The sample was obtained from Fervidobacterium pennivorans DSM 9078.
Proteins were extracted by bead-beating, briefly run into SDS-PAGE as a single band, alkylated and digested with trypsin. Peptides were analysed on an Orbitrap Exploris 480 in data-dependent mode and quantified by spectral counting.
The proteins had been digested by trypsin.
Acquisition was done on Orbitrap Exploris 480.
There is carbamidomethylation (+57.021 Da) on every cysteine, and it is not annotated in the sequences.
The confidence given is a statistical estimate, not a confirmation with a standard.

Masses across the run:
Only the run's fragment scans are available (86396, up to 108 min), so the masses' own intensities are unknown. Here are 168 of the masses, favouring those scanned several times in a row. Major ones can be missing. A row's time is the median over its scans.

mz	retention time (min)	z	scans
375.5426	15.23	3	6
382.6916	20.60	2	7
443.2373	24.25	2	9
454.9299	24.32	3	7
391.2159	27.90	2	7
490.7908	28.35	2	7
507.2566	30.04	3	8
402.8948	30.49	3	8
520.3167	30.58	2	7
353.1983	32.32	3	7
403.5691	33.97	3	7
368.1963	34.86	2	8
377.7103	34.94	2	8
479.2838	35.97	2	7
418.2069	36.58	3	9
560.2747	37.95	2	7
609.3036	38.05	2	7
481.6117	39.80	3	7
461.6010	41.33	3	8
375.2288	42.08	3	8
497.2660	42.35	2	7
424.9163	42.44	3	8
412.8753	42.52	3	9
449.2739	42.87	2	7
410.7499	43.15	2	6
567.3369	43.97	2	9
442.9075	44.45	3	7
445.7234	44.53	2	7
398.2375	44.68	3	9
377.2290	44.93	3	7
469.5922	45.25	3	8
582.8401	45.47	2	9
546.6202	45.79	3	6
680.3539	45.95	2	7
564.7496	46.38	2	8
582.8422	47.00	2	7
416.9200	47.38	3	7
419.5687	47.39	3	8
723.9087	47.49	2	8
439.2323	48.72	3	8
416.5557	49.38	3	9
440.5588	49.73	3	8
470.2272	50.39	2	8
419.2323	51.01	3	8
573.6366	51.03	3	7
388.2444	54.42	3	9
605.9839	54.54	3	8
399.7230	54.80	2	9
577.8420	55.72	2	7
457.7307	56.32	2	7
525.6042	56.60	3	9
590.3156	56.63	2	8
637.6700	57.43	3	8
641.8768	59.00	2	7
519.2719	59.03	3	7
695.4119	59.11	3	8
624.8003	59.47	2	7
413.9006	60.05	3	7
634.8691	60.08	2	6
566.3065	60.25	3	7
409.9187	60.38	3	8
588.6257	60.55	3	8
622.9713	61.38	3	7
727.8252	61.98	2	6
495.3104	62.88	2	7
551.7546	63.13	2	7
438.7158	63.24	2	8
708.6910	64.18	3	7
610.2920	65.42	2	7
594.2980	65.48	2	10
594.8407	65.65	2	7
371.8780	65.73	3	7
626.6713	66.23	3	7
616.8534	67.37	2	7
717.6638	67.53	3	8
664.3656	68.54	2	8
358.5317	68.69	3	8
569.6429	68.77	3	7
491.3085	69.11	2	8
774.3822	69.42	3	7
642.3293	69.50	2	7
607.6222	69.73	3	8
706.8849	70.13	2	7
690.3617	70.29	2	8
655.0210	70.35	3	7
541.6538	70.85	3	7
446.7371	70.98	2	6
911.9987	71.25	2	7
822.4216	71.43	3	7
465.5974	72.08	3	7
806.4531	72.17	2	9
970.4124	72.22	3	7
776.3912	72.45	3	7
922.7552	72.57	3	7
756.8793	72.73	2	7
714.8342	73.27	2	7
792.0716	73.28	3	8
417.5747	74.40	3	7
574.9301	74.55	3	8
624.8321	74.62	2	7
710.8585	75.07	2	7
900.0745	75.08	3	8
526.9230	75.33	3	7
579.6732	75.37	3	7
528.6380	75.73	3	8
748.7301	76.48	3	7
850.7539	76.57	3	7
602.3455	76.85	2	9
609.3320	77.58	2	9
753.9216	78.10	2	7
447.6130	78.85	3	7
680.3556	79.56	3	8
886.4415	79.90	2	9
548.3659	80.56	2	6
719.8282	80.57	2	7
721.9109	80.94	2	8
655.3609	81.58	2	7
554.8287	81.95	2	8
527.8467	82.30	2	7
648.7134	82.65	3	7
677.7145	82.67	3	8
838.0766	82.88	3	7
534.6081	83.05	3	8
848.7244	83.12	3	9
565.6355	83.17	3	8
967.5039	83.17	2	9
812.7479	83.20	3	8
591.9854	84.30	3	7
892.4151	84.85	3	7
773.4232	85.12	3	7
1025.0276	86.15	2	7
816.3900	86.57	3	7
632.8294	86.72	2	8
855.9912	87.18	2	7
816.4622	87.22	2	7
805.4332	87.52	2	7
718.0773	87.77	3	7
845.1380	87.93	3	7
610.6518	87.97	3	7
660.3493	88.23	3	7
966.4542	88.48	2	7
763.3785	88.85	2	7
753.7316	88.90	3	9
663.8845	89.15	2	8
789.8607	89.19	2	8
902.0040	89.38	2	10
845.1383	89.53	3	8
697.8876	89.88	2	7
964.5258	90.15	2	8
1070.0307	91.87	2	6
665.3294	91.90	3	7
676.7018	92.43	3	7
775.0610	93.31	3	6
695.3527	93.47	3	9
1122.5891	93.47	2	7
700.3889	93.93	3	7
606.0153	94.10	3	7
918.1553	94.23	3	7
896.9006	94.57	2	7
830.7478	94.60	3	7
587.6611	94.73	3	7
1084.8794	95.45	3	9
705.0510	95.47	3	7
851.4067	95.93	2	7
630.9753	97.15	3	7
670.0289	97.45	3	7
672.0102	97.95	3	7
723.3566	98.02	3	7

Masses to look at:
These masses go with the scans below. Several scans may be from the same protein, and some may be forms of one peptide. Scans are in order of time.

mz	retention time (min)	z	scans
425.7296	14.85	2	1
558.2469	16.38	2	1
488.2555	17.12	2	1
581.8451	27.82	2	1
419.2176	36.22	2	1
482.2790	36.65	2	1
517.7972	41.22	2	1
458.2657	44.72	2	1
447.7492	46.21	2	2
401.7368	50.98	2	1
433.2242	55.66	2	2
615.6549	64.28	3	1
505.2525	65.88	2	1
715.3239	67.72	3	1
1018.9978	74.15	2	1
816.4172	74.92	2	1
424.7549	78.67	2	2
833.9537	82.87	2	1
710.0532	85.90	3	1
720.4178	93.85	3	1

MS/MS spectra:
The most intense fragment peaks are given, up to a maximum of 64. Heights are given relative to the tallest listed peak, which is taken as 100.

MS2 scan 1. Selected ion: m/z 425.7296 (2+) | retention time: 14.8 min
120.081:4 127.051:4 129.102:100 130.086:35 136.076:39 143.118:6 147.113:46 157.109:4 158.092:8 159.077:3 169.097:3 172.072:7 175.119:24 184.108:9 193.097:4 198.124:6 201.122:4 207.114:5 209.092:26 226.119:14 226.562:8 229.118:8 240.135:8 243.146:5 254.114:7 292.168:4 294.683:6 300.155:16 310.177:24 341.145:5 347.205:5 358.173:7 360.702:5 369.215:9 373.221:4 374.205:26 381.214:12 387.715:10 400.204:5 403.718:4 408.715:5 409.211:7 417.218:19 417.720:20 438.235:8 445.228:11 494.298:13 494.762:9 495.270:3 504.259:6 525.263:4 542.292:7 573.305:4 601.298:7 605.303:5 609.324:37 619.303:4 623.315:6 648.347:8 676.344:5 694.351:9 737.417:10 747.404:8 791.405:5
Candidate: RAFETAR (confidence 90%)
Protein: Fructose-2,6-bisphosphatase (Ferpe_0167, H9U9X5)
Identified fragments: 175.119 is y1; 347.205 is y3; 623.315 is y5; 694.351 is y6; 504.259 is b4; 605.303 is b5; 676.344 is b6; 157.109 is y1-18; 158.092 is y1-17; 648.347 is a6; 417.218 is precursor-17(2+); 120.081 is imm. F; 417.720 is precursor-17(2+)+i

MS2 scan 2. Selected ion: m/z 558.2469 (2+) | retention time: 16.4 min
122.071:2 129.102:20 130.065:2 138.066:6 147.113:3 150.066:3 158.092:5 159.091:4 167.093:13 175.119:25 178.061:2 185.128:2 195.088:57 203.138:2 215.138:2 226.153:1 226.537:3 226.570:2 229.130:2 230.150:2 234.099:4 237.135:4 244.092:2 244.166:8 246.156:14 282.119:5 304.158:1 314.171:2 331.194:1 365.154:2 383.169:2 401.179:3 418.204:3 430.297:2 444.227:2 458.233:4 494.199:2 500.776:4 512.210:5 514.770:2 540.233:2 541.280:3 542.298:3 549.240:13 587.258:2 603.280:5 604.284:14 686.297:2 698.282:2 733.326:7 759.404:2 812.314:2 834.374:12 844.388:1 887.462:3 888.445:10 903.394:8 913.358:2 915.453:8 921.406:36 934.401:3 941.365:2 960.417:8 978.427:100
Candidate: HGSTEWNER (confidence 99%)
Protein: Fructose-2,6-bisphosphatase (Ferpe_0167, H9U9X5)
Identified fragments: 175.119 is y1; 304.158 is y2; 418.204 is y3; 604.284 is y4; 733.326 is y5; 834.374 is y6; 921.406 is y7; 978.427 is y8; 195.088 is b2; 282.119 is b3; 383.169 is b4; 512.210 is b5; 698.282 is b6; 158.092 is y1-17; 401.179 is y3-17; 587.258 is y4-17; 903.394 is y7-18; 960.417 is y8-18; 365.154 is b4-18; 494.199 is b5-18; 167.093 is a2; 549.240 is precursor-18(2+); 244.092 is int(NE); 159.091 is imm. W

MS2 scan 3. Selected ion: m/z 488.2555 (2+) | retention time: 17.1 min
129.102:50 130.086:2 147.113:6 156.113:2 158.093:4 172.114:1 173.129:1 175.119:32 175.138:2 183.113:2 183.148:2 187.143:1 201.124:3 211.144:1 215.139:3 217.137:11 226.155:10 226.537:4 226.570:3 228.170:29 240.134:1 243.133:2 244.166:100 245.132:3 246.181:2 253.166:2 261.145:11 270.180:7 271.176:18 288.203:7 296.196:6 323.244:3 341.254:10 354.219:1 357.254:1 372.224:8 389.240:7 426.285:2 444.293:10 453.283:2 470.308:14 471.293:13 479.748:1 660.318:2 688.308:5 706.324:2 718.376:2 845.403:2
Candidate: LRECEIR (confidence 35%)
Protein: Fructose-2,6-bisphosphatase (Ferpe_0167, H9U9X5), if the peptide is right
Identified fragments: 175.119 is y1; 288.203 is y2; 706.324 is y5; 688.308 is b5; 158.093 is y1-17; 271.176 is y2-17; 845.403 is y6-17; 253.166 is b2-17; 660.318 is a5; 479.748 is precursor-17(2+)

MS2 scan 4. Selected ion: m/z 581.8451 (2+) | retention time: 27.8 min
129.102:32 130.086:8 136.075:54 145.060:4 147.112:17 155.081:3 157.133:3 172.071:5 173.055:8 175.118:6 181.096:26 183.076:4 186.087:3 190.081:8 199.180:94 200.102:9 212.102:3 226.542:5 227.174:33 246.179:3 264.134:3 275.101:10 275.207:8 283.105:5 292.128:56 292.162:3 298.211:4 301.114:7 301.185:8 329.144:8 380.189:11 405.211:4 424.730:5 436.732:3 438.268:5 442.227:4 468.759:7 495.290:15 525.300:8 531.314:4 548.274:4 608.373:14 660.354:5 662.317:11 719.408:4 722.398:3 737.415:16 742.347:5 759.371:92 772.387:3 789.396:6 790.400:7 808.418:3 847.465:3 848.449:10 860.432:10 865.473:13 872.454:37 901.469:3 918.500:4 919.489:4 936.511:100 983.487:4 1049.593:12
Candidate: IIAQEIGYKK (confidence 99%)
Protein: Fructose-2,6-bisphosphatase (Ferpe_0167, H9U9X5)
Identified fragments: 147.112 is y1; 275.207 is y2; 438.268 is y3; 495.290 is y4; 608.373 is y5; 737.415 is y6; 865.473 is y7; 936.511 is y8; 468.759 is y8(2+); 1049.593 is y9; 525.300 is y9(2+); 227.174 is b2; 298.211 is b3; 129.102 is y1-18; 130.086 is y1-17; 719.408 is y6-18; 847.465 is y7-18; 848.449 is y7-17; 424.730 is y7-17(2+); 918.500 is y8-18; 919.489 is y8-17; 199.180 is a2; 200.102 is int(AQ); 292.162 is int(YK); 329.144 is int(AQE); 442.227 is int(IAQE); 136.075 is imm. Y
Probably co-isolated: DGQAEEGDLVK [z=2] - 173.055 is b2; 246.179 is y2; 301.114 is b3; 531.314 is y5; 660.354 is y6; 789.396 is y7; 860.432 is y8

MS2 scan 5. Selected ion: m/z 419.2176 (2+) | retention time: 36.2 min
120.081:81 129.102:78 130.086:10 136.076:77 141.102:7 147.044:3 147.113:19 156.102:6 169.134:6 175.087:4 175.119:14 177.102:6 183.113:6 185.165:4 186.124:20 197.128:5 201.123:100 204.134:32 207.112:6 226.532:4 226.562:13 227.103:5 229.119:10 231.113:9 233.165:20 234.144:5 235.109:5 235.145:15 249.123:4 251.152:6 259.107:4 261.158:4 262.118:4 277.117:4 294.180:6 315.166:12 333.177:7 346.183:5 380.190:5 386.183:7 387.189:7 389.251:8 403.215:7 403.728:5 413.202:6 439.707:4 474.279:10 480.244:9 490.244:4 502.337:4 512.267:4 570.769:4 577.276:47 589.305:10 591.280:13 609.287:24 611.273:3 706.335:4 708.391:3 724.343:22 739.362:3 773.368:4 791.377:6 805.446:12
Candidate: IFSSPMR (confidence 98%)
Protein: Fructose-2,6-bisphosphatase (Ferpe_0167, H9U9X5)
Identified fragments: 175.119 is y1; 403.215 is y3; 490.244 is y4; 577.276 is y5; 724.343 is y6; 261.158 is b2; 386.183 is y3-17; 706.335 is y6-18; 233.165 is a2; 120.081 is imm. F

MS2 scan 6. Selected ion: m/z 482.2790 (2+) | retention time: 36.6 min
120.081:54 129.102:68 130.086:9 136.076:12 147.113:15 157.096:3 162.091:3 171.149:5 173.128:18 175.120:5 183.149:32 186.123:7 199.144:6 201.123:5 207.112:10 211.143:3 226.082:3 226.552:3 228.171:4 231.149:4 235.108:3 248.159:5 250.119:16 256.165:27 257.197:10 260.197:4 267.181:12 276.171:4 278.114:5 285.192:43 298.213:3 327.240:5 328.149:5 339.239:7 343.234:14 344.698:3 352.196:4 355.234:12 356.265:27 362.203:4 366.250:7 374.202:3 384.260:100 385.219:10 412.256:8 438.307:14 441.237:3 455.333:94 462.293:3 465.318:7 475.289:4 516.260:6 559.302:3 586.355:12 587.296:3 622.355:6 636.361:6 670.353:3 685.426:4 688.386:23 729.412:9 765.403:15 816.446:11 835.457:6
Candidate: KFVAELEK (confidence 45%)
Protein: a variant or close relative of Fe-S-cluster redox enzyme (Ferpe_0087, H9U9Q6), if the peptide is right
Identified fragments: 147.113 is y1; 688.386 is y6; 835.457 is y7; 276.171 is b2; 344.698 is b6(2+); 129.102 is y1-18; 130.086 is y1-17; 120.081 is imm. F

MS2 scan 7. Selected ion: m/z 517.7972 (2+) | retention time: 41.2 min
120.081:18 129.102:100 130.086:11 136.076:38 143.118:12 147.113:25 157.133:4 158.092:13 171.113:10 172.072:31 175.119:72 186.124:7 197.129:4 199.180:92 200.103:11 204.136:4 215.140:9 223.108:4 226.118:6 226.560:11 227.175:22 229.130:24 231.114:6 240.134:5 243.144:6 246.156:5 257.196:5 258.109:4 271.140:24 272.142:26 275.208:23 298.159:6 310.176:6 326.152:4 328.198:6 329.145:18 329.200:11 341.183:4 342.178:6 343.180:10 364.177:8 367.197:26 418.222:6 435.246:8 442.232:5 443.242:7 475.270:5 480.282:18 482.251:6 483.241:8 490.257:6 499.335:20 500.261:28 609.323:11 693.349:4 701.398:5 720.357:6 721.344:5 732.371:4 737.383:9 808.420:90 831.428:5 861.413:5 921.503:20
Relative to scan 4, the neutral mass is about 128.10 Da lighter. Shared peaks include scan 4's b2 and y1. Moved by the same mass: that scan's y3 to 310.176 (y2 here), y4 to 367.197 (y3 here), y5 to 480.282 (y4 here), y6 to 609.323 (y5 here), y7 to 737.383 (y6 here).
Candidate: IIAQEIGYK (confidence 99%)
Protein: Fructose-2,6-bisphosphatase (Ferpe_0167, H9U9X5)
Identified fragments: 147.113 is y1; 310.176 is y2; 367.197 is y3; 480.282 is y4; 609.323 is y5; 737.383 is y6; 808.420 is y7; 921.503 is y8; 227.175 is b2; 129.102 is y1-18; 130.086 is y1-17; 720.357 is y6-17; 199.180 is a2; 329.145 is int(AQE); 442.232 is int(IAQE); 136.076 is imm. Y

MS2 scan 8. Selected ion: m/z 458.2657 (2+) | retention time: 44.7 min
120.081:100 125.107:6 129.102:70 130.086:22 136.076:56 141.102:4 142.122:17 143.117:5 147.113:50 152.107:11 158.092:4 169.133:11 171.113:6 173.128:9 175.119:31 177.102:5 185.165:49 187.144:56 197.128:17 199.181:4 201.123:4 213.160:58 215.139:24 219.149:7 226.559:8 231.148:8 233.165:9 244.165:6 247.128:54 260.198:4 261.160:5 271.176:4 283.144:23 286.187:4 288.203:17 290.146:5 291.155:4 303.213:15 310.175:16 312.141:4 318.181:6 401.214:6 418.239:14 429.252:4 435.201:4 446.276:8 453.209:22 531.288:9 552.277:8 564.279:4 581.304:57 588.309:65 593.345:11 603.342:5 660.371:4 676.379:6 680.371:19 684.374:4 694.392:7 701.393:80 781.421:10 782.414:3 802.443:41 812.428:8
Candidate: ITGINEIR (confidence 70%); ITIGNEIR (confidence 10%)
These differ by one swap of neighbours.
Protein: Uncharacterized protein (ENT72_06765, A0A7C4RYT6), if the peptide is right
Identified fragments under the best match: 175.119 is y1; 288.203 is y2; 531.288 is y4; 701.393 is y6; 802.443 is y7; 215.139 is b2; 158.092 is y1-17; 271.176 is y2-17; 197.128 is b2-18; 187.144 is a2; 244.165 is a3
Probably co-isolated: KFLGFTVYDRK [z=3] - 147.113 is y1; 303.213 is y2; 418.239 is y3; 446.276 is b4; 581.304 is y4; 593.345 is b5; 680.371 is y5; 694.392 is b6; 781.421 is y6

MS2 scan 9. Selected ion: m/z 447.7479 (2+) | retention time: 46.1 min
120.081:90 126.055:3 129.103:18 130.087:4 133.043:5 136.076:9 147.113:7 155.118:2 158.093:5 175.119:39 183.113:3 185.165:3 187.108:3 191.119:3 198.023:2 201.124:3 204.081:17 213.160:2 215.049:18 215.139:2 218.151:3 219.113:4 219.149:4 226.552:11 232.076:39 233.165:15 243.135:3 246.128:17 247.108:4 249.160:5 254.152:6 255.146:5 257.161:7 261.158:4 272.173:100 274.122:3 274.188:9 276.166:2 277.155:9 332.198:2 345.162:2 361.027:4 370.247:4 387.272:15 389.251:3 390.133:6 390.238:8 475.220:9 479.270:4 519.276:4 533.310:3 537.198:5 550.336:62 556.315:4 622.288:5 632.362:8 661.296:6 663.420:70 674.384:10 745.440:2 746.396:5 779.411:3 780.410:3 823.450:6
Candidate: ACIYLVR (confidence 99%)
Protein: Fructose-2,6-bisphosphatase (Ferpe_0167, H9U9X5)
Identified fragments: 175.119 is y1; 274.188 is y2; 387.272 is y3; 550.336 is y4; 663.420 is y5; 823.450 is y6; 232.076 is b2; 345.162 is b3; 158.093 is y1-17; 257.161 is y2-17; 370.247 is y3-17; 533.310 is y4-17; 204.081 is a2; 390.238 is int(IYL); 133.043 is imm. C(cam); 136.076 is imm. Y

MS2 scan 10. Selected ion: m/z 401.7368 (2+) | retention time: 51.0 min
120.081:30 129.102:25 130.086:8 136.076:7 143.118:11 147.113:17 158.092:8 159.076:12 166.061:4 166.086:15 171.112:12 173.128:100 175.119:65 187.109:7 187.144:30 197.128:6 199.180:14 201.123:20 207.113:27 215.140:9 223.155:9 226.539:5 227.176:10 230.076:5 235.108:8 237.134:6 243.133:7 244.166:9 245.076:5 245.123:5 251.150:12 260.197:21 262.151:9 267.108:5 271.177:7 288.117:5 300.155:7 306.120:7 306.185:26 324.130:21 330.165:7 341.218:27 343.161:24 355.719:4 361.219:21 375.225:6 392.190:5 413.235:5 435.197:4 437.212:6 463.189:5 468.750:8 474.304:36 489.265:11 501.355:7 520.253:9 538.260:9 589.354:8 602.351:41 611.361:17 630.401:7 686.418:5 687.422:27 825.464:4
Candidate: SLLNDLK (confidence 90%); TVIDNLK (confidence 10%)
The fragments do not clearly separate these candidates.
Protein: Fe-S-cluster redox enzyme (Ferpe_0087, H9U9Q6)
Identified fragments under the best match: 147.113 is y1; 260.197 is y2; 375.225 is y3; 489.265 is y4; 602.351 is y5; 201.123 is b2; 129.102 is y1-18; 130.086 is y1-17; 173.128 is a2; 341.218 is int(LLN); 343.161 is int(LND)

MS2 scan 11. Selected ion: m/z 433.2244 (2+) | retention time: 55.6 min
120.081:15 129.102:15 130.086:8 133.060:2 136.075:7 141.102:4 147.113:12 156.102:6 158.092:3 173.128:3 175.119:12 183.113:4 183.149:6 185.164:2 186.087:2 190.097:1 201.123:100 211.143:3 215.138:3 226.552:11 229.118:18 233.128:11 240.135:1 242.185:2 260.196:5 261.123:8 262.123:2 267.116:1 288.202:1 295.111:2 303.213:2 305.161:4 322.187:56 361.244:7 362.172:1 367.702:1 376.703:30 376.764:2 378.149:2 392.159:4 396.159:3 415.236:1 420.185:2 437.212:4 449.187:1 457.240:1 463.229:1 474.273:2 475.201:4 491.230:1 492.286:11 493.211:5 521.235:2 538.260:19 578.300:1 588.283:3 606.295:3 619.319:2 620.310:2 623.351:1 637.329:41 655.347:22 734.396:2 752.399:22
Candidate: DIVTDFR (confidence 90%)
Protein: Fructose-2,6-bisphosphatase (Ferpe_0167, H9U9X5)
Identified fragments: 175.119 is y1; 322.187 is y2; 437.212 is y3; 538.260 is y4; 637.329 is y5; 229.118 is b2; 158.092 is y1-17; 305.161 is y2-17; 420.185 is y3-17; 521.235 is y4-17; 261.123 is y4-17(2+); 619.319 is y5-18; 201.123 is a2; 120.081 is imm. F
Probably co-isolated: LPYMTLK [z=2] - 147.113 is y1; 211.143 is b2; 260.196 is y2; 361.244 is y3; 492.286 is y4; 606.295 is b5; 655.347 is y5; 752.399 is y6

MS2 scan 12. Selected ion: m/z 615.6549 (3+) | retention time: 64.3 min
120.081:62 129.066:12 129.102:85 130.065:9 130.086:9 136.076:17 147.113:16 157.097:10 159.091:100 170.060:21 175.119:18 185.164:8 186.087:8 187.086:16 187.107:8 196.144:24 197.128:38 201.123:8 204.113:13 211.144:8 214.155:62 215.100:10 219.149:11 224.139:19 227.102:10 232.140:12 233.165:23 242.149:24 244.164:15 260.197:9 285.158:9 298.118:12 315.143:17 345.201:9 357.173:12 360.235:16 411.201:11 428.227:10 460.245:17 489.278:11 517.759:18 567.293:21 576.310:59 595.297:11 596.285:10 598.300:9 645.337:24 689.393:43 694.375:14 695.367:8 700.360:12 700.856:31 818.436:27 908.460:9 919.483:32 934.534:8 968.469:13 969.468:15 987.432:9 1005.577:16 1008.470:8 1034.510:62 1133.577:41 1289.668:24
Candidate: QLWQGVVDTELSEKGR (confidence 99%)
Protein: Fructose-2,6-bisphosphatase (Ferpe_0167, H9U9X5)
Identified fragments: 175.119 is y1; 232.140 is y2; 360.235 is y3; 489.278 is y4; 576.310 is y5; 689.393 is y6; 345.201 is y6(2+); 818.436 is y7; 919.483 is y8; 460.245 is y8(2+); 1034.510 is y9; 517.759 is y9(2+); 1133.577 is y10; 567.293 is y10(2+); 1289.668 is y12; 645.337 is y12(2+); 242.149 is b2; 428.227 is b3; 700.360 is y13-18(2+); 700.856 is y13-17(2+); 224.139 is b2-18; 411.201 is b3-17; 595.297 is b5-18; 596.285 is b5-17; 908.460 is b8-18; 214.155 is a2; 129.102 is int(GV-28); 157.097 is int(GV); 186.087 is int(QG); 201.123 is int(LS); 315.143 is int(WQ); 159.091 is imm. W

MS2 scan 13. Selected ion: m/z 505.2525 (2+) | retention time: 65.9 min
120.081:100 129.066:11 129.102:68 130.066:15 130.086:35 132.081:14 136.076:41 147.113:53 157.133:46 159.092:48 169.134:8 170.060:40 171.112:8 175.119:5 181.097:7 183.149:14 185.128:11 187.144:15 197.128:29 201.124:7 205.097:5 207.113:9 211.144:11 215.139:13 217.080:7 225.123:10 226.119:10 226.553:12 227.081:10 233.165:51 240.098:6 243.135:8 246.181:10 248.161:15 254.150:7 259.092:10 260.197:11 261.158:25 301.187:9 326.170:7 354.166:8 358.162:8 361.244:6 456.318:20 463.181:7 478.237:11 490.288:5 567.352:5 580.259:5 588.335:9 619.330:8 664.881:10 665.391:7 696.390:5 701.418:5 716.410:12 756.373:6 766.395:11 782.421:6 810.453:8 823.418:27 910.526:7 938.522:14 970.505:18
Candidate: WGFEEITK (confidence 99%)
Protein: Fe-S-cluster redox enzyme (Ferpe_0087, H9U9Q6)
Identified fragments: 147.113 is y1; 248.161 is y2; 361.244 is y3; 490.288 is y4; 619.330 is y5; 766.395 is y6; 823.418 is y7; 129.102 is y1-18; 130.086 is y1-17; 463.181 is int(GFEE); 120.081 is imm. F; 159.092 is imm. W

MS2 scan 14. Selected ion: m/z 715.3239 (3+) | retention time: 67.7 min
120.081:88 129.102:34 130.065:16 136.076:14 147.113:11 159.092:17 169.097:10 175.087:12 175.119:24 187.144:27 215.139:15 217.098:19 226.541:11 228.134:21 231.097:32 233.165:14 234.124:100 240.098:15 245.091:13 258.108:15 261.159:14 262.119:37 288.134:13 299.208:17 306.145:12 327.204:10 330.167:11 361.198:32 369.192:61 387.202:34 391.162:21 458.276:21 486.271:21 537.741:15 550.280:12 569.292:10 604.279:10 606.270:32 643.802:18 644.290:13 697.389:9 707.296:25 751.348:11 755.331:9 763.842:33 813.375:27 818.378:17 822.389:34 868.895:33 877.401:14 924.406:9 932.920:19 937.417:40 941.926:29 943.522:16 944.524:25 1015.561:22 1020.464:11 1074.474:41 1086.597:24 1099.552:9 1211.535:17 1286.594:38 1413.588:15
Candidate: NFEQVLSDHHDAFNEWR (confidence 99%)
Protein: Fructose-2,6-bisphosphatase (Ferpe_0167, H9U9X5)
Identified fragments: 175.119 is y1; 361.198 is y2; 604.279 is y4; 751.348 is y5; 822.389 is y6; 937.417 is y7; 1074.474 is y8; 537.741 is y8(2+); 1211.535 is y9; 606.270 is y9(2+); 1413.588 is y11; 707.296 is y11(2+); 763.842 is y12(2+); 813.375 is y13(2+); 877.401 is y14(2+); 941.926 is y15(2+); 262.119 is b2; 391.162 is b3; 755.331 is y12-17(2+); 868.895 is y14-17(2+); 932.920 is y15-18(2+); 245.091 is b2-17; 234.124 is a2; 228.134 is int(QV); 240.098 is int(EQ-18); 258.108 is int(EQ); 120.081 is imm. F; 159.092 is imm. W

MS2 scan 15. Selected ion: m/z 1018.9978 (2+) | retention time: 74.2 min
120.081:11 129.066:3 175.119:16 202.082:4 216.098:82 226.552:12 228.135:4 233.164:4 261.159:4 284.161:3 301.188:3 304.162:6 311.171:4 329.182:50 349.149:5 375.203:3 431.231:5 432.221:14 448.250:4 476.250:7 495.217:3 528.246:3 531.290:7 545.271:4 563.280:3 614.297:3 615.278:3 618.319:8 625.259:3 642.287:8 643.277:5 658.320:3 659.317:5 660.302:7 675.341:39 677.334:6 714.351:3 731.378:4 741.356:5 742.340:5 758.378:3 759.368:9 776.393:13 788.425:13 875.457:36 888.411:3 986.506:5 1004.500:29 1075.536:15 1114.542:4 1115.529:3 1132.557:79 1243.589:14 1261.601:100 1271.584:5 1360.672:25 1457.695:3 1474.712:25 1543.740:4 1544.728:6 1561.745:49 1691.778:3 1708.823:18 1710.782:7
Candidate: TNLFSNVEGAESLGSVQER (confidence 99%)
Protein: Fructose-2,6-bisphosphatase (Ferpe_0167, H9U9X5)
Identified fragments: 175.119 is y1; 304.162 is y2; 432.221 is y3; 531.290 is y4; 618.319 is y5; 675.341 is y6; 788.425 is y7; 875.457 is y8; 1004.500 is y9; 1075.536 is y10; 1132.557 is y11; 1261.601 is y12; 1360.672 is y13; 1474.712 is y14; 1561.745 is y15; 1708.823 is y16; 216.098 is b2; 329.182 is b3; 476.250 is b4; 563.280 is b5; 776.393 is b7; 658.320 is y6-17; 1114.542 is y11-18; 1115.529 is y11-17; 1243.589 is y12-18; 1457.695 is y14-17; 1543.740 is y15-18; 1544.728 is y15-17; 1691.778 is y16-17; 311.171 is b3-18; 545.271 is b5-18; 659.317 is b6-18; 660.302 is b6-17; 758.378 is b7-18; 759.368 is b7-17; 888.411 is b8-17; 301.188 is a3; 129.066 is int(GA); 202.082 is int(SN); 228.135 is int(NL); 233.164 is int(LF-28); 261.159 is int(LF); 349.149 is int(FSN); 375.203 is int(NLF); 120.081 is imm. F

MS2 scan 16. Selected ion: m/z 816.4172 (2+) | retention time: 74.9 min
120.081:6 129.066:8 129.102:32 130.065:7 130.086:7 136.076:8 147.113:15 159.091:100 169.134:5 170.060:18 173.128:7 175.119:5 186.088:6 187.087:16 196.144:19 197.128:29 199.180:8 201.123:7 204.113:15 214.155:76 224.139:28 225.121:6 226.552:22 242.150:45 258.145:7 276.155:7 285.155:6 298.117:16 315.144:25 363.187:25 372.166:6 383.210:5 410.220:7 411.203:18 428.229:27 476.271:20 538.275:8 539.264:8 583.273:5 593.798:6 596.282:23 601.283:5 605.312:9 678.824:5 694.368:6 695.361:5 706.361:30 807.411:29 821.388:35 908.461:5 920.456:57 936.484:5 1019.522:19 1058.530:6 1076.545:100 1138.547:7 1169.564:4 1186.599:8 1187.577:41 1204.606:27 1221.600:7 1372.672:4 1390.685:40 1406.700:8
Against scan 12, this peptide measures about 213.12 Da lighter. Shared peaks include scan 12's b2 and b3. Shifted by that mass: that scan's y3 to 147.113 (y1 here), y4 to 276.155 (y2 here), y5 to 363.187 (y3 here), y6 to 476.271 (y4 here), y7 to 605.312 (y5 here).
Candidate: QLWQGVVDTELSEK (confidence 99%)
Protein: Fructose-2,6-bisphosphatase (Ferpe_0167, H9U9X5)
Identified fragments: 147.113 is y1; 276.155 is y2; 363.187 is y3; 476.271 is y4; 605.312 is y5; 706.361 is y6; 821.388 is y7; 920.456 is y8; 1019.522 is y9; 1076.545 is y10; 1204.606 is y11; 1390.685 is y12; 242.150 is b2; 428.229 is b3; 129.102 is y1-18; 130.086 is y1-17; 258.145 is y2-18; 1058.530 is y10-18; 1186.599 is y11-18; 1187.577 is y11-17; 593.798 is y11-18(2+); 1372.672 is y12-18; 224.139 is b2-18; 225.121 is b2-17; 410.220 is b3-18; 538.275 is b4-18; 539.264 is b4-17; 596.282 is b5-17; 694.368 is b6-18; 908.461 is b8-18; 1138.547 is b10-18; 214.155 is a2; 807.411 is precursor-18(2+); 173.128 is int(LS-28); 186.088 is int(QG); 201.123 is int(LS); 285.155 is int(QGV); 315.144 is int(WQ); 372.166 is int(WQG); 159.091 is imm. W

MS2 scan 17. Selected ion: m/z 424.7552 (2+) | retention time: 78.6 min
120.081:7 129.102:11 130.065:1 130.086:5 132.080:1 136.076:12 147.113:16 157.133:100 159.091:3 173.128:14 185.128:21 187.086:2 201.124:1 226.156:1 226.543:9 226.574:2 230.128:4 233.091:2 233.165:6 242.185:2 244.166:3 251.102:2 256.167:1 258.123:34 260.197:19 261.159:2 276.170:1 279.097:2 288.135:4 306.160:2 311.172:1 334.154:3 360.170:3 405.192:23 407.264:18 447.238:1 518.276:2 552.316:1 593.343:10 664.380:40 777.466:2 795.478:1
Candidate: AIAWFLK (confidence 99%)
Protein: Fructose-2,6-bisphosphatase (Ferpe_0167, H9U9X5)
Identified fragments: 147.113 is y1; 260.197 is y2; 407.264 is y3; 593.343 is y4; 664.380 is y5; 777.466 is y6; 185.128 is b2; 256.167 is b3; 129.102 is y1-18; 130.086 is y1-17; 242.185 is y2-18; 157.133 is a2; 230.128 is int(AW-28); 233.165 is int(FL-28); 258.123 is int(AW); 261.159 is int(FL); 306.160 is int(WF-28); 334.154 is int(WF); 405.192 is int(AWF); 447.238 is int(WFL); 518.276 is int(IAWF); 120.081 is imm. F; 159.091 is imm. W

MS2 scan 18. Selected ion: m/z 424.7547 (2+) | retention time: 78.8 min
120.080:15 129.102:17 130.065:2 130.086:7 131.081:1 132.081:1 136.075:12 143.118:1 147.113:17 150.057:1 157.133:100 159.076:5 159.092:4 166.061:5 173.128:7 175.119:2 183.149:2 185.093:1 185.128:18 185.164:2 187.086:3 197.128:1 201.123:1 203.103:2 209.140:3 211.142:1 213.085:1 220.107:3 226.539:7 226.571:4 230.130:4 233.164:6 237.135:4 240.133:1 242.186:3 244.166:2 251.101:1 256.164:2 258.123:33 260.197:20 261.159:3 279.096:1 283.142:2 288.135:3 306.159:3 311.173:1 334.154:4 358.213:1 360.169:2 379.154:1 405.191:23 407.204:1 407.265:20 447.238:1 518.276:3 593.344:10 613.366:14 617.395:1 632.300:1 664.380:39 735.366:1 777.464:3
Same precursor as scan 17 and at about the same time. Shared peaks include scan 17's b2, b3, y1, y2, y3, y4, y5 and y6.
Candidate: AIAWFLK (confidence 99%)
Protein: Fructose-2,6-bisphosphatase (Ferpe_0167, H9U9X5)
Identified fragments: 147.113 is y1; 260.197 is y2; 407.265 is y3; 593.344 is y4; 664.380 is y5; 777.464 is y6; 185.128 is b2; 256.164 is b3; 129.102 is y1-18; 130.086 is y1-17; 242.186 is y2-18; 157.133 is a2; 230.130 is int(AW-28); 233.164 is int(FL-28); 258.123 is int(AW); 261.159 is int(FL); 306.159 is int(WF-28); 334.154 is int(WF); 405.191 is int(AWF); 447.238 is int(WFL); 518.276 is int(IAWF); 120.080 is imm. F; 159.092 is imm. W

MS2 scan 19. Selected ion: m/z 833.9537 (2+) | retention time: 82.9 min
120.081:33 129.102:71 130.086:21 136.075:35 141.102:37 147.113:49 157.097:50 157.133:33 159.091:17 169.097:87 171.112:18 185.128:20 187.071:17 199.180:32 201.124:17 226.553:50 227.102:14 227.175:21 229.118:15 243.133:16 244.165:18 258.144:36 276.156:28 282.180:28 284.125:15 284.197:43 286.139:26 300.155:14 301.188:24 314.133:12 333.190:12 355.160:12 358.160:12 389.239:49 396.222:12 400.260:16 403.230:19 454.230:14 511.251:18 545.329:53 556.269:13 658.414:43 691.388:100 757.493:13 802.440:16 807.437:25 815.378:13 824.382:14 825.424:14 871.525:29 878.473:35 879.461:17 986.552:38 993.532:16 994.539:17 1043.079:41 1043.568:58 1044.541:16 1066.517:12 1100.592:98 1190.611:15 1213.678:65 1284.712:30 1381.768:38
Candidate: VGEPALNDNVLGVLEK (confidence 99%)
Protein: Fe-S-cluster redox enzyme (Ferpe_0087, H9U9Q6)
Identified fragments: 147.113 is y1; 276.156 is y2; 389.239 is y3; 545.329 is y5; 658.414 is y6; 871.525 is y8; 986.552 is y9; 1100.592 is y10; 1213.678 is y11; 1284.712 is y12; 1381.768 is y13; 691.388 is y13(2+); 157.097 is b2; 286.139 is b3; 454.230 is b5; 130.086 is y1-17; 129.102 is a2; 258.144 is a3; 141.102 is int(PA-28); 157.133 is int(AL-28); 169.097 is int(PA); 171.112 is int(LG); 185.128 is int(AL); 187.071 is int(GE); 227.102 is int(EP); 243.133 is int(LE); 282.180 is int(PAL); 284.125 is int(GEP); 355.160 is int(GEPA); 396.222 is int(PALN); 511.251 is int(PALND)

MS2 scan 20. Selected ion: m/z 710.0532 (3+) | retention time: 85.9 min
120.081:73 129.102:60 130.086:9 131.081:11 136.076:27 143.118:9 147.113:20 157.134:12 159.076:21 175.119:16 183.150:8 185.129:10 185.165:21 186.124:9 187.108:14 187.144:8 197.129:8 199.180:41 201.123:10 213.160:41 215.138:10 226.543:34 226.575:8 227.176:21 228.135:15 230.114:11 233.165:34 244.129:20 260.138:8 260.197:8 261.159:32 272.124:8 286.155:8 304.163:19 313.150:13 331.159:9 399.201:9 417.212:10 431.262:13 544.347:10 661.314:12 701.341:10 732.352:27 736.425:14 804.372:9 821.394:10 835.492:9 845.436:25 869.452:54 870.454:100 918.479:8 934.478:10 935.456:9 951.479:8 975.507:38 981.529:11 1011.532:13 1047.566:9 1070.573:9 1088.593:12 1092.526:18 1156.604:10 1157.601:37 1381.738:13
Candidate: IIASYGKEDIAMVYLAEIK via the M+1 peak (confidence 65%)
Protein: Fe-S-cluster redox enzyme (Ferpe_0087, H9U9Q6), if the peptide is right
Identified fragments: 147.113 is y1; 260.197 is y2; 736.425 is y6; 835.492 is y7; 227.176 is b2; 934.478 is b17(2+); 129.102 is y1-18; 130.086 is y1-17; 845.436 is b8-17; 199.180 is a2; 136.076 is imm. Y

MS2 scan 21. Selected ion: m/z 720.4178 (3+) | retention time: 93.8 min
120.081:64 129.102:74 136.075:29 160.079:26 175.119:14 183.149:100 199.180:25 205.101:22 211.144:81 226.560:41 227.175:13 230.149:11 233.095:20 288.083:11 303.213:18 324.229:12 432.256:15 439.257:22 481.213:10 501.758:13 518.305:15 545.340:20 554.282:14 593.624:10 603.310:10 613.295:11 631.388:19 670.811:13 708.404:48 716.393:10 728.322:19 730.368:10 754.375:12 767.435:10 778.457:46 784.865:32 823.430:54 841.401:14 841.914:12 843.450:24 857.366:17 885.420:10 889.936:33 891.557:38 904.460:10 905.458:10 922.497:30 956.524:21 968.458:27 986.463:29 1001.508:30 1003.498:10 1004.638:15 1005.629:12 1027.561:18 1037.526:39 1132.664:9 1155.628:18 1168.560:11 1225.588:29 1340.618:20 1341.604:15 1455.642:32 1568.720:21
Candidate: KLTEEEILAQILFLTNKR (confidence 99%)
Protein: Fe-S-cluster redox enzyme (Ferpe_0087, H9U9Q6)
Identified fragments: 175.119 is y1; 303.213 is y2; 518.305 is y4; 631.388 is y5; 778.457 is y6; 891.557 is y7; 1004.638 is y8; 1132.664 is y9; 730.368 is b6; 843.450 is b7; 956.524 is b8; 1027.561 is b9; 1155.628 is b10; 120.081 is imm. F

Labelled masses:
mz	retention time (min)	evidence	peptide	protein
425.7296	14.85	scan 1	RAFETAR	Fructose-2,6-bisphosphatase (H9U9X5)
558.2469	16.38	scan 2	HGSTEWNER	Fructose-2,6-bisphosphatase (H9U9X5)
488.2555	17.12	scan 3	LRECEIR (only a guess)	Fructose-2,6-bisphosphatase (H9U9X5), if the peptide is right
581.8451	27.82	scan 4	IIAQEIGYKK	Fructose-2,6-bisphosphatase (H9U9X5)
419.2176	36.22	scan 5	IFSSPMR	Fructose-2,6-bisphosphatase (H9U9X5)
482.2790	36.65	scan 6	KFVAELEK (only a guess)	a variant or close relative of Fe-S-cluster redox enzyme (H9U9Q6), if the peptide is right
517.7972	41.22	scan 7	IIAQEIGYK	Fructose-2,6-bisphosphatase (H9U9X5)
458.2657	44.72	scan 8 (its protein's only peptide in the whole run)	ITGINEIR (uncertain)	Uncharacterized protein (A0A7C4RYT6), if the peptide is right (rests on one peptide)
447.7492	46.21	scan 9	ACIYLVR	Fructose-2,6-bisphosphatase (H9U9X5)
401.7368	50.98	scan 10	SLLNDLK	Fe-S-cluster redox enzyme (H9U9Q6)
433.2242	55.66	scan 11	DIVTDFR	Fructose-2,6-bisphosphatase (H9U9X5)
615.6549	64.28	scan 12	QLWQGVVDTELSEKGR	Fructose-2,6-bisphosphatase (H9U9X5)
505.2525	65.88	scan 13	WGFEEITK	Fe-S-cluster redox enzyme (H9U9Q6)
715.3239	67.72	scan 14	NFEQVLSDHHDAFNEWR	Fructose-2,6-bisphosphatase (H9U9X5)
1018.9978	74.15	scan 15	TNLFSNVEGAESLGSVQER	Fructose-2,6-bisphosphatase (H9U9X5)
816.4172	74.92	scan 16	QLWQGVVDTELSEK	Fructose-2,6-bisphosphatase (H9U9X5)
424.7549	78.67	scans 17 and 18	AIAWFLK	Fructose-2,6-bisphosphatase (H9U9X5)
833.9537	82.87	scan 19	VGEPALNDNVLGVLEK	Fe-S-cluster redox enzyme (H9U9Q6)
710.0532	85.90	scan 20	IIASYGKEDIAMVYLAEIK via the M+1 peak (uncertain)	Fe-S-cluster redox enzyme (H9U9Q6), if the peptide is right
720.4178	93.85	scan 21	KLTEEEILAQILFLTNKR	Fe-S-cluster redox enzyme (H9U9Q6)

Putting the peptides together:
- Scans 1, 2, 4, 5, 7, 9, 11, 12, 14, 15, 16, 17 and 18: 12 peptides of Fructose-2,6-bisphosphatase (Ferpe_0167, H9U9X5). These scans cover residues 2-33, 38-44, 51-81 and 94-129 of its 208 residues. Scan 3 may belong here too.
- Scans 10, 13, 19 and 21: 4 peptides of Fe-S-cluster redox enzyme (Ferpe_0087, H9U9Q6). These scans cover residues 8-14, 80-97, 114-129 and 193-200 of its 324 residues. Scans 6 and 20 may belong here too.